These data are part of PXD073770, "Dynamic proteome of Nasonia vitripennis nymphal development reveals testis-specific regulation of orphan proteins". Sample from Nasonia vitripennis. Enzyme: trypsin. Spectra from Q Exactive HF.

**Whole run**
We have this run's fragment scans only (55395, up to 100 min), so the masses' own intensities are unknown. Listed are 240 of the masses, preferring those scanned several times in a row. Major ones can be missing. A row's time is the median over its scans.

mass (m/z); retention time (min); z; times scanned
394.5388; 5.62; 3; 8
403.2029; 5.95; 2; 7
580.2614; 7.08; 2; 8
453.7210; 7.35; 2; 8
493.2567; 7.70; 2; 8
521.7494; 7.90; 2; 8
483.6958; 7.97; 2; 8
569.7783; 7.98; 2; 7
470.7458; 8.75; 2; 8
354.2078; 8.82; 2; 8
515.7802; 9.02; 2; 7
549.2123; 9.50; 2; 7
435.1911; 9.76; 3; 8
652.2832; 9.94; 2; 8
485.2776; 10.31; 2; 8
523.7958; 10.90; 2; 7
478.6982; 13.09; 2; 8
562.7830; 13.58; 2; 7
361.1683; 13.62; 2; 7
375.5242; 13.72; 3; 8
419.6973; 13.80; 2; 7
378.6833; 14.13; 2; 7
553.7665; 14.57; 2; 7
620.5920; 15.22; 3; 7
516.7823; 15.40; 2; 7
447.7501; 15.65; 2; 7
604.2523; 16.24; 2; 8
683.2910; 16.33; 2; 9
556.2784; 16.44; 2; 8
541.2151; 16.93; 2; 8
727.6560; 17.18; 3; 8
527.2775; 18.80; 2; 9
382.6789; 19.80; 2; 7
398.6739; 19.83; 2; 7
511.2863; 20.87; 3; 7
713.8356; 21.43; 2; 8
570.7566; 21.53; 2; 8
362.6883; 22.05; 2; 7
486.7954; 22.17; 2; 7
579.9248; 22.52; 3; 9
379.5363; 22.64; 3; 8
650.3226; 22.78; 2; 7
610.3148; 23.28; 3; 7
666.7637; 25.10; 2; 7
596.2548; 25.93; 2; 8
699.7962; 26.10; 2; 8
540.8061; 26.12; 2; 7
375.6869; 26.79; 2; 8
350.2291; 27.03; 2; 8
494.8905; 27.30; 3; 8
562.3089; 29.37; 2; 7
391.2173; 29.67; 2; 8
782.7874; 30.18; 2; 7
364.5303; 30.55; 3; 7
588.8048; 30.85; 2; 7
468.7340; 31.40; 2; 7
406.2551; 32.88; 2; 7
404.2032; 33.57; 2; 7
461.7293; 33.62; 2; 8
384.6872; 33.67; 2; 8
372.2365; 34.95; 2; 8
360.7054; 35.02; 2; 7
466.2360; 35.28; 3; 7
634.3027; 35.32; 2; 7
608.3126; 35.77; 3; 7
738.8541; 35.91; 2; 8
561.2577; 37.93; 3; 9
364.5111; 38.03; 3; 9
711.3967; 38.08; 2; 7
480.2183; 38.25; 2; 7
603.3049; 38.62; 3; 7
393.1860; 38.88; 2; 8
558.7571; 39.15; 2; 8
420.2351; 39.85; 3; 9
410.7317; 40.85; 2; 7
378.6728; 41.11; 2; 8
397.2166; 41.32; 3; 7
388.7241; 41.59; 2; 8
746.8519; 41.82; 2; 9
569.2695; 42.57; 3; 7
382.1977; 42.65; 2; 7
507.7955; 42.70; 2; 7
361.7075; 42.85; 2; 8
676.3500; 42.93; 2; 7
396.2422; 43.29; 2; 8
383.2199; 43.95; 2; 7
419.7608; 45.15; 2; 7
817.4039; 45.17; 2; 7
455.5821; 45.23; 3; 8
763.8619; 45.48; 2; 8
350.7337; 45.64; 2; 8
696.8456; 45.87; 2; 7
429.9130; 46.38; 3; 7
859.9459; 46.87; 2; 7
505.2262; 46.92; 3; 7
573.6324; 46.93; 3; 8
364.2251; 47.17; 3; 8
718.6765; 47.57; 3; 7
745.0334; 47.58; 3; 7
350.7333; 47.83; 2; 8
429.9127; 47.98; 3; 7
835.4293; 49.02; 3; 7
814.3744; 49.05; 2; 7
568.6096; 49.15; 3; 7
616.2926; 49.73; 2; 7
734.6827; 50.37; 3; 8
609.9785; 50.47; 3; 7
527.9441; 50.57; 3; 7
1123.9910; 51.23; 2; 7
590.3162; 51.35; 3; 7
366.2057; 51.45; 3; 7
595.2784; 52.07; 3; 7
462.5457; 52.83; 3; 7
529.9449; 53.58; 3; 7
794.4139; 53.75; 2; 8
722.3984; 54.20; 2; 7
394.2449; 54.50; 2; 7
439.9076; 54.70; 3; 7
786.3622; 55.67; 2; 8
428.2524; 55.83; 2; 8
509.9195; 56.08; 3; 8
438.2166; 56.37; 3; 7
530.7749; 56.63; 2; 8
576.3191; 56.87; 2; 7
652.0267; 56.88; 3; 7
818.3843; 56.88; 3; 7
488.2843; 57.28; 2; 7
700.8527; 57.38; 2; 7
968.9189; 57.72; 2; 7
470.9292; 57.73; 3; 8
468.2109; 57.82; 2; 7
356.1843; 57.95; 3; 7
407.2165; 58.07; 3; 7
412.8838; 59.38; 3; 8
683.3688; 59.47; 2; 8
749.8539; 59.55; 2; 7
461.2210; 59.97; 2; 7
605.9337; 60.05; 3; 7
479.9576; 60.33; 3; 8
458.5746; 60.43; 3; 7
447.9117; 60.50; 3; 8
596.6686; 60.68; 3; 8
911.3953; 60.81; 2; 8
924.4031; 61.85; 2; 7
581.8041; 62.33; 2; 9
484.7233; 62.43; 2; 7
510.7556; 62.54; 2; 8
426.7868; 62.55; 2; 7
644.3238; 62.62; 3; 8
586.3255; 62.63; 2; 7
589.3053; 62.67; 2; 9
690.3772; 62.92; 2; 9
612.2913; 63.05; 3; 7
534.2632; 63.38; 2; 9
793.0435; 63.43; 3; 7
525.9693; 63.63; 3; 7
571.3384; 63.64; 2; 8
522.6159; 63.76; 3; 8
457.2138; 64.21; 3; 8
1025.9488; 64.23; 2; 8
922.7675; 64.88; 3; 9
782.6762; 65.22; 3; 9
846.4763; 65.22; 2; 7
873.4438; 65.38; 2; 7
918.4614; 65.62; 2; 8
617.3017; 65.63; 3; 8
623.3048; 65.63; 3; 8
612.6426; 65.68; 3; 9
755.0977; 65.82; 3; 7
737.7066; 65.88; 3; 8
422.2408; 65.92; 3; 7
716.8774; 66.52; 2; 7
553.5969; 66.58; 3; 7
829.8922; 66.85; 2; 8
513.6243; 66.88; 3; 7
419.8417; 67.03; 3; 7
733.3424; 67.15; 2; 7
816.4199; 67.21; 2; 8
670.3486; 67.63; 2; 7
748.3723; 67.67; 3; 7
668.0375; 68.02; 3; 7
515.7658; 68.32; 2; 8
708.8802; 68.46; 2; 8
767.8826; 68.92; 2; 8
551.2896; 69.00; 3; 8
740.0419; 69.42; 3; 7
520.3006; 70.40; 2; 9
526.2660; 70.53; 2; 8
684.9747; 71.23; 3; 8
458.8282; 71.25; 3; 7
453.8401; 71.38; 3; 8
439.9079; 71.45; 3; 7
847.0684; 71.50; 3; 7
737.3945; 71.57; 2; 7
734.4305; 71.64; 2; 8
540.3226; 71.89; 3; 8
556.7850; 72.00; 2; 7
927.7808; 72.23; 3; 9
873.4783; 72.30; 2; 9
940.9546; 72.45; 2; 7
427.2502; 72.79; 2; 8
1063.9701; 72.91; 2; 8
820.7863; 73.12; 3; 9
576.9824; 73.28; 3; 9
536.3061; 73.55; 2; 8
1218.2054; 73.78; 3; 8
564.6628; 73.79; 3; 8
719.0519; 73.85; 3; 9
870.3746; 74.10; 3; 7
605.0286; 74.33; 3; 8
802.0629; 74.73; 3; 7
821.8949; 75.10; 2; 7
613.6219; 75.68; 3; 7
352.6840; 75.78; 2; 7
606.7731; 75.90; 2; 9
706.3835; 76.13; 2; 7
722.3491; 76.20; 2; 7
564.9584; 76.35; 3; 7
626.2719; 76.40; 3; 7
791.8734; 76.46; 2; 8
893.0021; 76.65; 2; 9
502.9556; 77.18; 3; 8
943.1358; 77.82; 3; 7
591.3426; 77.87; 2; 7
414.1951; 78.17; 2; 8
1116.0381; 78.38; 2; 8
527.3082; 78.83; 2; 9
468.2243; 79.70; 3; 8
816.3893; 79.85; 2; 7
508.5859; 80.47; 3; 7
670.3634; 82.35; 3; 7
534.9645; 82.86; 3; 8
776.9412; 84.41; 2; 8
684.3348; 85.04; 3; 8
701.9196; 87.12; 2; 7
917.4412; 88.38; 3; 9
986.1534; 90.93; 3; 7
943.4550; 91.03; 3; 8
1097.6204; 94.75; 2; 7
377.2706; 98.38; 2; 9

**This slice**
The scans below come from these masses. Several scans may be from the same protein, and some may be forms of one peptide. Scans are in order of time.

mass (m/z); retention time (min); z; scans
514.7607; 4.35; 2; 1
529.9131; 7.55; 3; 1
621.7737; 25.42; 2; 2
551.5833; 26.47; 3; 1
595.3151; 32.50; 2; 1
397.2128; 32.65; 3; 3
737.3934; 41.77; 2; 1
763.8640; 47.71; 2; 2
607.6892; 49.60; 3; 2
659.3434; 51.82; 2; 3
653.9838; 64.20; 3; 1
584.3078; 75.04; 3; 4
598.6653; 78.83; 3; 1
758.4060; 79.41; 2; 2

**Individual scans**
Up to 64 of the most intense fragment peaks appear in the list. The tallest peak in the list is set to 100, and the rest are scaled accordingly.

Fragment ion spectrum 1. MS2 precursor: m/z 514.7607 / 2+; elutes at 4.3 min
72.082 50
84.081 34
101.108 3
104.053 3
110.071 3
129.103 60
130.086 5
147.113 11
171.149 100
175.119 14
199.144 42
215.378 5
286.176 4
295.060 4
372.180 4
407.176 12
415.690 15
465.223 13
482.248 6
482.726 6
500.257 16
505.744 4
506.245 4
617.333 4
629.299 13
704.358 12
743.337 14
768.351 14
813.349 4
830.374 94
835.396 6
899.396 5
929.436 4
Putative peptide: VVSNESTHR [very strong]
Source protein: AAA+ ATPase domain-containing protein (A0A7M7G1Z9)
Ions assigned: 171.149 [a2], 830.374 [y7], 72.082 [imm. V], 199.144 [b2], 500.257 [y4], 415.690 [y7^2], 743.337 [y6], 175.119 [y1], 465.223 [y8^2], 629.299 [y5], 407.176 [y7-17^2], 482.248 [y4-18], 929.436 [y8], 813.349 [y7-17], 372.180 [y6^2], 286.176 [b3], 506.245 [p-17^2], 505.744 [p-18^2], 110.071 [imm. H]

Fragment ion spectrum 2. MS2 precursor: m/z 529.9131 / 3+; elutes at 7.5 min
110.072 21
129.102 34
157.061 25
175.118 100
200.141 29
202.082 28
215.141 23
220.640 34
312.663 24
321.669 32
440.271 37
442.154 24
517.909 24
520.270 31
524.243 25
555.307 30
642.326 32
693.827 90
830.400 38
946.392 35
Putative peptide: SNFRPDNDSDHKR [strong]
Source protein: AAA+ ATPase domain-containing protein (A0A7M7G1Z9)
Ions assigned: 175.118 [y1], 693.827 [y11^2], 440.271 [y3], 946.392 [b8], 220.640 [y3^2], 642.326 [y5], 321.669 [y5^2], 555.307 [y4], 202.082 [b2], 524.243 [p-17^3], 312.663 [y5-18^2], 442.154 [int PDND], 110.072 [imm. H]

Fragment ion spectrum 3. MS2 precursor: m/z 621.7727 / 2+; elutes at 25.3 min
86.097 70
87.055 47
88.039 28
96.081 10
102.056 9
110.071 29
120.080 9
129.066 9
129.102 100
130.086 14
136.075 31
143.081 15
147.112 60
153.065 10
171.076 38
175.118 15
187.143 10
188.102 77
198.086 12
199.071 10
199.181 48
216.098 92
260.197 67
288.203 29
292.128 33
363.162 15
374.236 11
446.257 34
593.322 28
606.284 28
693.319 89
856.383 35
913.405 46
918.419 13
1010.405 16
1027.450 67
Putative peptide: NTNGYSC[Carbamidomethyl]ADLK [very strong]
Source protein: AAA+ ATPase domain-containing protein (A0A7M7G1Z9)
Ions assigned: 129.102 [y1-18], 216.098 [b2], 693.319 [y6], 188.102 [a2], 86.097 [imm. L/I], 1027.450 [y9], 260.197 [y2], 147.112 [y1], 87.055 [a1], 913.405 [y8], 856.383 [y7], 446.257 [y4], 136.075 [imm. Y], 606.284 [y5], 88.039 [imm. D], 1010.405 [y9-17], 130.086 [y1-17], 198.086 [b2-18], 199.071 [b2-17]

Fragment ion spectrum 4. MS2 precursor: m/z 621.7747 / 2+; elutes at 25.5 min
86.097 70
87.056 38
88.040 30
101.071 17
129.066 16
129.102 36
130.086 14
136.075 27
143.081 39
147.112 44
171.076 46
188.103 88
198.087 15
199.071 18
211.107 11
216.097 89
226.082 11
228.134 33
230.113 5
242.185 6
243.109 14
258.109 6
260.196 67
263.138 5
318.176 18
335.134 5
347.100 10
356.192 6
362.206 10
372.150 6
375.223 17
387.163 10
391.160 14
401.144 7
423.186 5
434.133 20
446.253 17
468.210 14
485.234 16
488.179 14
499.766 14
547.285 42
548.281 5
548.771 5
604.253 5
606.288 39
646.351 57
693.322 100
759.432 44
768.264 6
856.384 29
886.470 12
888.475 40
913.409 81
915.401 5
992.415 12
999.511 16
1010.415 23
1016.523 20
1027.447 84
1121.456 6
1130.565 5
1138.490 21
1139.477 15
The same precursor as scan 3 and at about the same time. Recurring here: that scan's b2, y1, y2, y5, y6, y7, y8 and y9.
Putative peptide: NTNGYSC[Carbamidomethyl]ADLK [very strong]
Source protein: AAA+ ATPase domain-containing protein (A0A7M7G1Z9)
Ions assigned: 693.322 [y6], 216.097 [b2], 188.103 [a2], 1027.447 [y9], 913.409 [y8], 86.097 [imm. L/I], 260.196 [y2], 147.112 [y1], 606.288 [y5], 87.056 [a1], 129.102 [y1-18], 88.040 [imm. D], 856.384 [y7], 136.075 [imm. Y], 1010.415 [y9-17], 434.133 [int SC[Carbamidomethyl]AD], 199.071 [b2-17], 375.223 [y3], 198.087 [b2-18], 130.086 [y1-17], 387.163 [b4], 347.100 [int C[Carbamidomethyl]AD], 242.185 [y2-18], 335.134 [int NGY]

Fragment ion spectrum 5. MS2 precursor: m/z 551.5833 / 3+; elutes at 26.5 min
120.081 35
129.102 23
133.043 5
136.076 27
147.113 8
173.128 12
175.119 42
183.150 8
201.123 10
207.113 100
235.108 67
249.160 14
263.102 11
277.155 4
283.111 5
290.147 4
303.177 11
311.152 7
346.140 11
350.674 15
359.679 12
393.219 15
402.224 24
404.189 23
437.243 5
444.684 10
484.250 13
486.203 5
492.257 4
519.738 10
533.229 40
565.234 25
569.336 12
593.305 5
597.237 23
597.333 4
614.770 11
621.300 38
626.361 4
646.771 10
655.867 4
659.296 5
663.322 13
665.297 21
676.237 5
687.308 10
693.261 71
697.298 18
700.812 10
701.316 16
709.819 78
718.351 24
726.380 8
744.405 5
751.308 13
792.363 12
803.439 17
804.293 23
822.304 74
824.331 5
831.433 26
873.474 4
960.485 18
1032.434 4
Putative peptide: SFTREPIEC[Carbamidomethyl]ENDR [very strong]
Source protein: AAA+ ATPase domain-containing protein (A0A7M7G1Z9)
Ions assigned: 207.113 [a2], 709.819 [y11^2], 822.304 [y6], 693.261 [y5], 235.108 [b2], 175.119 [y1], 533.229 [y4], 621.300 [b5], 120.081 [imm. F], 831.433 [b7], 718.351 [b6], 404.189 [y3], 804.293 [y6-18], 960.485 [b8], 803.439 [a7], 701.316 [b6-17], 350.674 [b6-18^2], 484.250 [int TREP], 359.679 [b6^2], 700.812 [y11-18^2], 311.152 [b5^2], 659.296 [y10^2], 676.237 [y5-17], 593.305 [a5], 133.043 [imm. C(cam)], 290.147 [y2], 492.257 [b4], 1032.434 [y8]

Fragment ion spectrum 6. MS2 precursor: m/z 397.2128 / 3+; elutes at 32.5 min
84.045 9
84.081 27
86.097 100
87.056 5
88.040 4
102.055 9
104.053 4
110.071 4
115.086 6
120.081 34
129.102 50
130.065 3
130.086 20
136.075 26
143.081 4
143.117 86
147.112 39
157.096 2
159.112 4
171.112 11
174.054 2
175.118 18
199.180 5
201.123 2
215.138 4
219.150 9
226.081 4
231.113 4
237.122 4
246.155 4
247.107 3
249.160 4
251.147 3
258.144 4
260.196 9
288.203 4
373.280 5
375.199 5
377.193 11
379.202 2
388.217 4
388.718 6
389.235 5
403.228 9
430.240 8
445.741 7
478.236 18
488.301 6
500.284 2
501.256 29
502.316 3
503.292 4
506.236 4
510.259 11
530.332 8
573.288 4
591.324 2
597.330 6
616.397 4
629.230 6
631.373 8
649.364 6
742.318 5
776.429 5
Putative peptide: GLENC[Carbamidomethyl]KDLLK [very strong]
Source protein: AAA+ ATPase domain-containing protein (A0A7M7G1Z9)
Ions assigned: 86.097 [imm. L/I], 143.117 [a2], 129.102 [y1-18], 147.112 [y1], 501.256 [y8-18^2], 84.081 [imm. K-17], 130.086 [y1-17], 171.112 [b2], 510.259 [y8^2], 102.055 [imm. E], 260.196 [y2], 84.045 [imm. E-18], 445.741 [y7^2], 388.718 [y6^2], 488.301 [y4], 373.280 [y3], 776.429 [y6], 87.056 [imm. N], 88.040 [imm. D], 616.397 [y5]

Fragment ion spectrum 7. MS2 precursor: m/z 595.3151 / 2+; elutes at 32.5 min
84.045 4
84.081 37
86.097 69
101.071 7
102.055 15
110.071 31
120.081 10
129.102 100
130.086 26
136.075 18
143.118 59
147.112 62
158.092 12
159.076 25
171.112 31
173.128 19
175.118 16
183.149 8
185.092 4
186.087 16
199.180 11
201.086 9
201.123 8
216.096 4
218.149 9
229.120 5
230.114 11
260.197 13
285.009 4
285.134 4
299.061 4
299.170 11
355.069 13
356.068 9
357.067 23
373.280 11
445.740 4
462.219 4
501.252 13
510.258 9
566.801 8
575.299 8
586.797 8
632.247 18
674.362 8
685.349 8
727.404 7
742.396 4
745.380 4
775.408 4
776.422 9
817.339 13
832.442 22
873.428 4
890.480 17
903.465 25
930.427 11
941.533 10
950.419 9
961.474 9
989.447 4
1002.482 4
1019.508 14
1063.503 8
The same neutral mass as scan 6, at another charge and at about the same time. The peaks in common include scan 6's b2, y1, y2, y3, y6, y7^2 and y8^2.
Putative peptide: GLENC[Carbamidomethyl]KDLLK [very strong]
Source protein: AAA+ ATPase domain-containing protein (A0A7M7G1Z9)
Ions assigned: 129.102 [y1-18], 86.097 [imm. L/I], 147.112 [y1], 143.118 [a2], 84.081 [imm. K-17], 171.112 [b2], 130.086 [y1-17], 890.480 [y7], 102.055 [imm. E], 1019.508 [y8], 260.197 [y2], 817.339 [b7], 501.252 [y8-18^2], 930.427 [b8], 373.280 [y3], 510.258 [y8^2], 776.422 [y6], 586.797 [p-17^2], 566.801 [y9^2], 445.740 [y7^2], 84.045 [imm. E-18], 1002.482 [y8-17], 873.428 [y7-17]
Likely also present: TGAEGTVLDEAK/2 at m/z 595.80, with 159.076 [b2], 218.149 [y2], 230.114 [b3], 462.219 [y4], 575.299 [y5], 832.442 [y8], 961.474 [y9]

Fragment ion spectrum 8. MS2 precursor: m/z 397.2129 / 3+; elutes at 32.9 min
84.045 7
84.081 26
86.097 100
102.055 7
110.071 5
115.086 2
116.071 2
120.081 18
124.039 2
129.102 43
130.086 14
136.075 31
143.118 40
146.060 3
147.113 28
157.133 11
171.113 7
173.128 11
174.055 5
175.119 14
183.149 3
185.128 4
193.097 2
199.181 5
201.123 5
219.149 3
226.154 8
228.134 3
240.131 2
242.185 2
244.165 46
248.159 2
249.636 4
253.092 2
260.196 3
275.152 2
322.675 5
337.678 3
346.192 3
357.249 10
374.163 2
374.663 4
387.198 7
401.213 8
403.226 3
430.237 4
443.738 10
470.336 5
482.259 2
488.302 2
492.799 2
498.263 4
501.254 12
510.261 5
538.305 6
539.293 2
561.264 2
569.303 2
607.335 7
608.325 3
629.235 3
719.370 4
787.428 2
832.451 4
Same precursor as scan 6 and at about the same time. Shared peaks include scan 6's b2, y1, y2, y4 and y8^2.
Putative peptide: GLENC[Carbamidomethyl]KDLLK [strong]
Source protein: AAA+ ATPase domain-containing protein (A0A7M7G1Z9)
Ions assigned: 86.097 [imm. L/I], 129.102 [y1-18], 143.118 [a2], 147.113 [y1], 84.081 [imm. K-17], 130.086 [y1-17], 501.254 [y8-18^2], 171.113 [b2], 102.055 [imm. E], 84.045 [imm. E-18], 510.261 [y8^2], 260.196 [y2], 242.185 [y2-18], 488.302 [y4]

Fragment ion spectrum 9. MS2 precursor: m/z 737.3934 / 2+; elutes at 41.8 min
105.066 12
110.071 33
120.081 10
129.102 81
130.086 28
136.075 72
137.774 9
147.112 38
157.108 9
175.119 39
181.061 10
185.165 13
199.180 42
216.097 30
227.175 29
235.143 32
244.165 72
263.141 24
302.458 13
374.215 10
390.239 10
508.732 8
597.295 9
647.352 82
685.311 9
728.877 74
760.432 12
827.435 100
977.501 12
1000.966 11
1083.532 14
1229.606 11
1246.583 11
Putative peptide: RIYVDLPNEQAR [moderate]
Source protein: AAA+ ATPase domain-containing protein (A0A7M7G1Z9), if the peptide is right
Ions assigned: 827.435 [y7], 647.352 [b5], 728.877 [p-17^2], 136.075 [imm. Y], 175.119 [y1], 235.143 [int YV-28], 263.141 [int YV], 760.432 [b6], 374.215 [y3], 157.108 [y1-18]

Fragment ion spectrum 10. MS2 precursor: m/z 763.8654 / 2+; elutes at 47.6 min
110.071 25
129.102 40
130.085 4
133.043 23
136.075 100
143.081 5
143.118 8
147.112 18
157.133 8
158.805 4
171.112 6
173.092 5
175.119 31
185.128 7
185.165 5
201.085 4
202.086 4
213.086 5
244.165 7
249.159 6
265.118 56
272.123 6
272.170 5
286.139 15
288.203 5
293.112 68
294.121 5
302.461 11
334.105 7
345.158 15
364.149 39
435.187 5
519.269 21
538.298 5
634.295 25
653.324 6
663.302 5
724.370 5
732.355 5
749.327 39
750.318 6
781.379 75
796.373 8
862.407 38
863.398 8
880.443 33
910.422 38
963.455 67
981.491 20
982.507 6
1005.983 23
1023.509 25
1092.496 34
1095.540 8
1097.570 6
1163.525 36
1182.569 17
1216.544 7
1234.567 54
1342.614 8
Putative peptide: ALC[Carbamidomethyl]SNTVGADYSLR [very strong]
Source protein: Uncharacterized protein (A0A7M7HB51)
Ions assigned: 136.075 [imm. Y], 781.379 [y7], 880.443 [y8], 175.119 [y1], 133.043 [imm. C(cam)], 981.491 [y9], 1182.569 [y11], 345.158 [b3], 1095.540 [y10], 157.133 [a2], 1342.614 [y12], 185.128 [b2], 653.324 [y5], 538.298 [y4], 724.370 [y6], 288.203 [y2]

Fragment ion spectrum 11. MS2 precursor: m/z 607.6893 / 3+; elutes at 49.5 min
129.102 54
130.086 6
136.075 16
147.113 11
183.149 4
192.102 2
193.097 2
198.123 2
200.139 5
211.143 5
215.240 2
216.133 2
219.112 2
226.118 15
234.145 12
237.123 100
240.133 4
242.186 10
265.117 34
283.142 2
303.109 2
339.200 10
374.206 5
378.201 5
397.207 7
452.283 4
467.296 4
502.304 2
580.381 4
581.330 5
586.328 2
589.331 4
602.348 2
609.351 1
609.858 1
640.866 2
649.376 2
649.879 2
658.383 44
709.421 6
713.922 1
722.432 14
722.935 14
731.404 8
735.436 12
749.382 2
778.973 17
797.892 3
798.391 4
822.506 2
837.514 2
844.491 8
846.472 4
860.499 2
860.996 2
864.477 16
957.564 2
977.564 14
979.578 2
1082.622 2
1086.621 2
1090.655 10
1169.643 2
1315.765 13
Putative peptide: TYLKPQLLEKPLYSK [very strong]
Source protein: AAA+ ATPase domain-containing protein (A0A7M7G1Z9)
Ions assigned: 237.123 [a2], 129.102 [y1-18], 658.383 [y11^2], 265.117 [b2], 778.973 [y13^2], 136.075 [imm. Y], 864.477 [y7], 226.118 [int PQ], 722.935 [y12^2 13C], 977.564 [y8], 722.432 [y12^2], 1315.765 [y11], 735.436 [y6], 234.145 [y2], 147.113 [y1], 1090.655 [y9], 339.200 [int PQL], 242.186 [int LK], 731.404 [b6], 844.491 [b7], 397.207 [y3], 130.086 [y1-17], 709.421 [int PQLLEK], 211.143 [int PL], 581.330 [int PQLLE], 378.201 [b3], 374.206 [int PLY], 846.472 [y7-18], 467.296 [int LKPQ], 452.283 [int PQLL], 589.331 [y5-18], 183.149 [int PL-28], 649.879 [y11-18^2 13C], 216.133 [y2-18], 649.376 [y11-18^2], 860.996 [y14^2 13C], 1086.621 [b9], 502.304 [int YLKP], 860.499 [y14^2], 957.564 [b8], 198.123 [int PQ-28], 586.328 [b5-17], 609.858 [y10^2], 713.922 [y12-17^2]

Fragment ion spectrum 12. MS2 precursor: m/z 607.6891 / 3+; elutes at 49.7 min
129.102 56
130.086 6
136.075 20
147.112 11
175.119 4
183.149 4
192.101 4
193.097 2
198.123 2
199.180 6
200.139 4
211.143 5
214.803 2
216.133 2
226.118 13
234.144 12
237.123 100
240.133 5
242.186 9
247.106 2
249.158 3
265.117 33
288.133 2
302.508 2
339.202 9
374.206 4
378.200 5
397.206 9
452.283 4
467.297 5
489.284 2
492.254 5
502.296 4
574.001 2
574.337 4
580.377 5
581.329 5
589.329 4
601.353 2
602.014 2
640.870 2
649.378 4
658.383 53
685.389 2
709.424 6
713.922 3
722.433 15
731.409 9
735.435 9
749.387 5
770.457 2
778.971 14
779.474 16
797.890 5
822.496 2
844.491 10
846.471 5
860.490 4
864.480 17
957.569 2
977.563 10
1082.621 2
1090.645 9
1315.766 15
Same precursor as scan 11 and at about the same time. Shared peaks include scan 11's y6, y7, y8, y9, y11, y11^2, y12^2 and y13^2.
Putative peptide: TYLKPQLLEKPLYSK [very strong]
Source protein: AAA+ ATPase domain-containing protein (A0A7M7G1Z9)
Ions assigned: 237.123 [a2], 129.102 [y1-18], 658.383 [y11^2], 265.117 [b2], 136.075 [imm. Y], 864.480 [y7], 779.474 [y13^2 13C], 1315.766 [y11], 722.433 [y12^2], 778.971 [y13^2], 226.118 [int PQ], 234.144 [y2], 147.112 [y1], 977.563 [y8], 844.491 [b7], 339.202 [int PQL], 1090.645 [y9], 397.206 [y3], 735.435 [y6], 731.409 [b6], 242.186 [int LK], 130.086 [y1-17], 709.424 [int PQLLEK], 378.200 [b3], 846.471 [y7-18], 211.143 [int PL], 581.329 [int PQLLE], 467.297 [int LKPQ], 649.378 [y11-18^2], 589.329 [y5-18], 183.149 [int PL-28], 452.283 [int PQLL], 374.206 [int PLY], 713.922 [y12-17^2], 198.123 [int PQ-28], 957.569 [b8], 216.133 [y2-18], 770.457 [y13-17^2], 602.014 [p-17^3], 247.106 [b2-18], 489.284 [y8^2], 574.001 [y14^3]

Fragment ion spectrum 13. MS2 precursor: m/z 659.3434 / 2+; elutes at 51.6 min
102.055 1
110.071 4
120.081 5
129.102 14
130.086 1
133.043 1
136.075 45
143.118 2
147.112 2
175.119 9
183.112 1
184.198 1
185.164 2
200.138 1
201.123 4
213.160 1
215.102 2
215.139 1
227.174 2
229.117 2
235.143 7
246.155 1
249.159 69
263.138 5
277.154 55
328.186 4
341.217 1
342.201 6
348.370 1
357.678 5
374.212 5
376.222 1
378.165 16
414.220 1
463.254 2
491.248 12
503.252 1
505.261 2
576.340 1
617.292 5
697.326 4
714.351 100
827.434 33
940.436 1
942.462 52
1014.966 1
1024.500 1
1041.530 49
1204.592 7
Putative peptide: IYVDLPNEQAR [very strong]
Source protein: AAA+ ATPase domain-containing protein (A0A7M7G1Z9)
Ions assigned: 714.351 [y6], 249.159 [a2], 277.154 [b2], 942.462 [y8], 1041.530 [y9], 136.075 [imm. Y], 827.434 [y7], 378.165 [int YVD], 491.248 [b4], 175.119 [y1], 1204.592 [y10], 235.143 [int YV-28], 357.678 [y6^2], 263.138 [int YV], 374.212 [y3], 617.292 [y5], 328.186 [int VDL], 201.123 [int DL-28], 697.326 [y6-17], 463.254 [a4], 229.117 [int DL], 215.102 [int VD], 376.222 [b3], 102.055 [imm. E], 1024.500 [y9-17], 503.252 [y4], 246.155 [y2], 414.220 [y7^2]

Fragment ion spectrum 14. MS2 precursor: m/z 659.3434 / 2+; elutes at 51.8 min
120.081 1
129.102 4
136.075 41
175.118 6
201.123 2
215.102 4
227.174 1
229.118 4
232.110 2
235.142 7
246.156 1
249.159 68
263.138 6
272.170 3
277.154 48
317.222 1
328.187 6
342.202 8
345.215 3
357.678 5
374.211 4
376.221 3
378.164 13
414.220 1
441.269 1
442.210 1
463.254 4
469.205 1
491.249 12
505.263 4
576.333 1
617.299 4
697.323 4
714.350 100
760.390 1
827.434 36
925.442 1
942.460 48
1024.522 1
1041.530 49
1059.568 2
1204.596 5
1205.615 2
Same precursor as scan 13 and at about the same time. The peaks in common include that scan's y5, y6, y6^2, y7, y7^2, y8, y9 and y10.
Putative peptide: IYVDLPNEQAR [very strong]
Source protein: AAA+ ATPase domain-containing protein (A0A7M7G1Z9)
Ions assigned: 714.350 [y6], 249.159 [a2], 1041.530 [y9], 277.154 [b2], 942.460 [y8], 136.075 [imm. Y], 827.434 [y7], 378.164 [int YVD], 491.249 [b4], 235.142 [int YV-28], 175.118 [y1], 328.187 [int VDL], 263.138 [int YV], 1204.596 [y10], 357.678 [y6^2], 463.254 [a4], 697.323 [y6-17], 229.118 [int DL], 617.299 [y5], 374.211 [y3], 215.102 [int VD], 376.221 [b3], 201.123 [int DL-28], 246.156 [y2], 469.205 [int PNEQ], 414.220 [y7^2], 925.442 [y8-17]

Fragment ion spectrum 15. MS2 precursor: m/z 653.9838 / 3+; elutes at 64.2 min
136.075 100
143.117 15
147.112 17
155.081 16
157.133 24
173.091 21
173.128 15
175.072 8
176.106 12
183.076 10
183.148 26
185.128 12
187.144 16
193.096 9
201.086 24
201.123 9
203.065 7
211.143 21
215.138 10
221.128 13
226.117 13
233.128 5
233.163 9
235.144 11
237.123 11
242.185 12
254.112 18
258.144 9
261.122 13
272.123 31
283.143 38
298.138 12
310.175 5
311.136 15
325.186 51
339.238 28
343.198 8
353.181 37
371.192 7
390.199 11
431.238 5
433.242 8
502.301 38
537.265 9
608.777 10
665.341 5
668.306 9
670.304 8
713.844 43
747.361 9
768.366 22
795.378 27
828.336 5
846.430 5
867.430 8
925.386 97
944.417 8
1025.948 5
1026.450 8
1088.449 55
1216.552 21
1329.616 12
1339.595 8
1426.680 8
Putative peptide: EAAVYPLKYPC[Carbamidomethyl]MFNEK [very strong]
Source protein: AAA+ ATPase domain-containing protein (A0A7M7G1Z9)
Ions assigned: 136.075 [imm. Y], 925.386 [y7], 1088.449 [y8], 713.844 [y11^2], 502.301 [int YPLK], 353.181 [b4-18], 272.123 [b3], 339.238 [int PLK], 795.378 [y12^2], 183.148 [int PL-28], 201.086 [b2], 1216.552 [y9], 211.143 [int PL], 173.091 [a2], 254.112 [b3-18], 147.112 [y1], 261.122 [int YP], 242.185 [int LK], 1329.616 [y10], 390.199 [y3], 183.076 [b2-18], 608.777 [y9^2], 668.306 [y5], 258.144 [y2-18], 537.265 [y4], 1426.680 [y11], 343.198 [a4], 371.192 [b4], 828.336 [y6], 233.128 [int YP-28]
Likely also present: FYVTIENNDVSSYHFK/3 at m/z 654.98, with 311.136 [b2], 431.238 [y3], 768.366 [y6], 867.430 [y7], 1339.595 [y11]

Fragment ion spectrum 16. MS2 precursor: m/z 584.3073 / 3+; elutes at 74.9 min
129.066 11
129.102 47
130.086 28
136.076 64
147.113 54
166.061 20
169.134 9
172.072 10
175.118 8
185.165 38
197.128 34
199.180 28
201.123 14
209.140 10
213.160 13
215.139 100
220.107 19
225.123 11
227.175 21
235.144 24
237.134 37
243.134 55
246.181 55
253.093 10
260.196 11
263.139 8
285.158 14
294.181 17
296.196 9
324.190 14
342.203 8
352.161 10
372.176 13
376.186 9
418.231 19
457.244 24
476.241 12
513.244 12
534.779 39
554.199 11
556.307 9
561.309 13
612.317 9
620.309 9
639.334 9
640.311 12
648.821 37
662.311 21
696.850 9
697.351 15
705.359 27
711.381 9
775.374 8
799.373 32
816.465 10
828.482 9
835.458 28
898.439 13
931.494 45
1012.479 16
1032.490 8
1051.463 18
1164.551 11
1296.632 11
Putative peptide: EIVLGNLNVHWDDVK [very strong]
Source protein: AAA+ ATPase domain-containing protein (A0A7M7G1Z9)
Ions assigned: 215.139 [a2], 246.181 [y2], 243.134 [b2], 147.113 [y1], 129.102 [y1-18], 185.165 [int IV-28], 237.134 [int VH], 648.821 [y11^2], 799.373 [y6], 130.086 [y1-17], 835.458 [b8-18], 705.359 [y12^2], 662.311 [y5], 1012.479 [y8], 324.190 [b3-18], 898.439 [y7], 213.160 [int IV], 640.311 [y11-17^2], 554.199 [int HWDD], 1296.632 [y11], 225.123 [b2-18], 172.072 [int GN], 209.140 [int VH-28], 620.309 [y10^2], 696.850 [y12-17^2], 342.203 [b3]

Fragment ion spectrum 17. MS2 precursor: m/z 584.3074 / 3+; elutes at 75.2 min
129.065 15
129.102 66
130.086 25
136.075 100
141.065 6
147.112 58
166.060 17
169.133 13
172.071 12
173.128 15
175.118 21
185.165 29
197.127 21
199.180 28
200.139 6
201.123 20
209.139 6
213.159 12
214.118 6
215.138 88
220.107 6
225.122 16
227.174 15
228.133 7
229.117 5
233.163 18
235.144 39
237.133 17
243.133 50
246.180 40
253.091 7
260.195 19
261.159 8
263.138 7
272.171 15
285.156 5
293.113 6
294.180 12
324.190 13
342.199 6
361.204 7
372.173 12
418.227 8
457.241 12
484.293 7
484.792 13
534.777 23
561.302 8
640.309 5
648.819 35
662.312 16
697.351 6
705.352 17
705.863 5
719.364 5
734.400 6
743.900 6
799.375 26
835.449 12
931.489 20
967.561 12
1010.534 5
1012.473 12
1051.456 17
Same precursor as scan 16 and at about the same time. Recurring here: scan 16's b3, y1, y2, y5, y6, y8, y11^2 and y12^2.
Putative peptide: EIVLGNLNVHWDDVK [very strong]
Source protein: AAA+ ATPase domain-containing protein (A0A7M7G1Z9)
Ions assigned: 215.138 [a2], 129.102 [y1-18], 147.112 [y1], 243.133 [b2], 246.180 [y2], 648.819 [y11^2], 799.375 [y6], 130.086 [y1-17], 705.352 [y12^2], 662.312 [y5], 225.122 [b2-18], 324.190 [b3-18], 1012.473 [y8], 361.204 [y3], 342.199 [b3], 640.309 [y11-17^2], 285.156 [int LGN]

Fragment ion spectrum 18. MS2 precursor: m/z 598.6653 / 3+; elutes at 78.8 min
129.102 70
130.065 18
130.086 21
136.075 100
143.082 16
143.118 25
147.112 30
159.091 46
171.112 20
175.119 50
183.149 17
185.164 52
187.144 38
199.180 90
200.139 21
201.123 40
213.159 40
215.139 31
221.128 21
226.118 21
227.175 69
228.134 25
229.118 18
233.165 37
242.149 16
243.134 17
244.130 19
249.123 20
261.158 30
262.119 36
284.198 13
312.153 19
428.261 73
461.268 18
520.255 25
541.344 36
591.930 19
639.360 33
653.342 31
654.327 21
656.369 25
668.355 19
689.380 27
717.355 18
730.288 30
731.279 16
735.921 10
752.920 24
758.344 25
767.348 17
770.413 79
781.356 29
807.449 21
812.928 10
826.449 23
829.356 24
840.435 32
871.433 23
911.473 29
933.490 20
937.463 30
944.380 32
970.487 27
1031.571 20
Putative peptide: AAFNIFVDKVVEVTNK [strong]
Source protein: Uncharacterized protein (A0A7M7HB51)
Ions assigned: 129.102 [y1-18], 639.360 [y11^2], 261.158 [y2], 147.112 [y1], 689.380 [y6], 752.920 [y13^2], 826.449 [y14^2], 130.086 [y1-17], 1031.571 [y9], 244.130 [y2-17], 461.268 [y4], 143.082 [b2]

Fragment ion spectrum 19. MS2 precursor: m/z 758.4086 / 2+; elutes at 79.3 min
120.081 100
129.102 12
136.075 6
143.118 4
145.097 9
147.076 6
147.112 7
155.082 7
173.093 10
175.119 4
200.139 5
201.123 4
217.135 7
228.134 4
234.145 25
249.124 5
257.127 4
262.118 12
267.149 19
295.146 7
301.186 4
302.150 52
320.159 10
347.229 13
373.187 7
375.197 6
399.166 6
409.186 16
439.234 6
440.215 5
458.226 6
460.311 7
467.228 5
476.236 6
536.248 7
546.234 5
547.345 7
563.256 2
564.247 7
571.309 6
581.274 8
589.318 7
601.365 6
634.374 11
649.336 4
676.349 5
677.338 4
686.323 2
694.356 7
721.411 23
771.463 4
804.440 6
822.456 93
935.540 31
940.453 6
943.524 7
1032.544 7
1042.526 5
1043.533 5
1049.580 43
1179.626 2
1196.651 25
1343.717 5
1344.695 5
Putative peptide: ATFFNITSSSLISK [very strong]
Source protein: AAA+ ATPase domain-containing protein (A0A7M7G1Z9)
Ions assigned: 120.081 [imm. F], 822.456 [y8], 302.150 [b3-18], 1049.580 [y10], 935.540 [y9], 1196.651 [y11], 234.145 [y2], 721.411 [y7], 267.149 [int FF-28], 409.186 [int FFN], 347.229 [y3], 129.102 [y1-18], 262.118 [int FN], 634.374 [y6], 173.093 [b2], 320.159 [b3], 145.097 [a2], 581.274 [b5], 564.247 [b5-17], 295.146 [int FF], 694.356 [b6], 547.345 [y5], 1032.544 [y10-17], 147.112 [y1], 460.311 [y4], 155.082 [b2-18], 439.234 [a4], 804.440 [y8-18], 200.139 [int NI-28], 676.349 [b6-18], 1343.717 [y12], 467.228 [b4], 249.124 [int TF], 201.123 [int SL], 228.134 [int NI], 563.256 [b5-18], 1179.626 [y11-17]

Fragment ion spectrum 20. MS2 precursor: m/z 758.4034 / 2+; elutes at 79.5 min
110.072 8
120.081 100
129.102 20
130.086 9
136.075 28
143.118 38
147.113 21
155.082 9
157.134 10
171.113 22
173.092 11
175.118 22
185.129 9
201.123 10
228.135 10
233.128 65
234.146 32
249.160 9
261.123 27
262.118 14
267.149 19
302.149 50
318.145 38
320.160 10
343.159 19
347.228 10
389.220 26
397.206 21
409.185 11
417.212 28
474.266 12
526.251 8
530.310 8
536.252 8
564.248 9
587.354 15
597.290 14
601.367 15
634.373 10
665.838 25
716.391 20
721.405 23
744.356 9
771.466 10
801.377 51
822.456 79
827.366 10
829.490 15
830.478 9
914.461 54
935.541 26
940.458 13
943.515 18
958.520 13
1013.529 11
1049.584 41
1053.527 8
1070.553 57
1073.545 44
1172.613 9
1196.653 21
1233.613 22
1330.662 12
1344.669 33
Same precursor as scan 19 and at about the same time. Shared peaks include that scan's y2, y3, y6, y7, y8, y9, y10 and y11.
Putative peptide: ATFFNITSSSLISK [very strong]
Source protein: AAA+ ATPase domain-containing protein (A0A7M7G1Z9)
Ions assigned: 120.081 [imm. F], 822.456 [y8], 302.149 [b3-18], 1049.584 [y10], 234.146 [y2], 935.541 [y9], 721.405 [y7], 1196.653 [y11], 147.113 [y1], 129.102 [y1-18], 409.185 [int FFN], 173.092 [b2], 320.160 [b3], 634.373 [y6], 347.228 [y3], 564.248 [b5-17], 155.082 [b2-18], 130.086 [y1-17]

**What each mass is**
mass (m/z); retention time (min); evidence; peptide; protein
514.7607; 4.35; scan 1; VVSNESTHR; AAA+ ATPase domain-containing protein (A0A7M7G1Z9)
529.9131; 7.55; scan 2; SNFRPDNDSDHKR; AAA+ ATPase domain-containing protein (A0A7M7G1Z9)
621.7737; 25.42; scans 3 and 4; NTNGYSC[Carbamidomethyl]ADLK; AAA+ ATPase domain-containing protein (A0A7M7G1Z9)
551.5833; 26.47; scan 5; SFTREPIEC[Carbamidomethyl]ENDR; AAA+ ATPase domain-containing protein (A0A7M7G1Z9)
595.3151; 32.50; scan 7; GLENC[Carbamidomethyl]KDLLK; AAA+ ATPase domain-containing protein (A0A7M7G1Z9)
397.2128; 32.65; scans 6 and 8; GLENC[Carbamidomethyl]KDLLK; AAA+ ATPase domain-containing protein (A0A7M7G1Z9)
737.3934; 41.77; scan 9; RIYVDLPNEQAR (uncertain); AAA+ ATPase domain-containing protein (A0A7M7G1Z9), if the peptide is right
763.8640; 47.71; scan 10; ALC[Carbamidomethyl]SNTVGADYSLR; Uncharacterized protein (A0A7M7HB51)
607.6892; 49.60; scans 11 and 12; TYLKPQLLEKPLYSK; AAA+ ATPase domain-containing protein (A0A7M7G1Z9)
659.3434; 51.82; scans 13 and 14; IYVDLPNEQAR; AAA+ ATPase domain-containing protein (A0A7M7G1Z9)
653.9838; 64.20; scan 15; EAAVYPLKYPC[Carbamidomethyl]MFNEK; AAA+ ATPase domain-containing protein (A0A7M7G1Z9)
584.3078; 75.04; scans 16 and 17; EIVLGNLNVHWDDVK; AAA+ ATPase domain-containing protein (A0A7M7G1Z9)
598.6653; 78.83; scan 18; AAFNIFVDKVVEVTNK; Uncharacterized protein (A0A7M7HB51)
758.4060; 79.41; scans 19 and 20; ATFFNITSSSLISK; AAA+ ATPase domain-containing protein (A0A7M7G1Z9)

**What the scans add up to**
- Scans 1, 2, 3, 4, 5, 6, 7, 8, 11, 12, 13, 14, 15, 16, 17, 19 and 20: 10 peptides of AAA+ ATPase domain-containing protein (A0A7M7G1Z9). These scans cover residues 200-240, 270-283, 377-387, 393-407, 411-421, 485-497, 504-512 and 523-535 of its 576 residues. Scan 9 may belong here too.
- Scans 10 and 18: 2 peptides of Uncharacterized protein (A0A7M7HB51). These scans cover residues 211-224 and 236-251 of its 431 residues.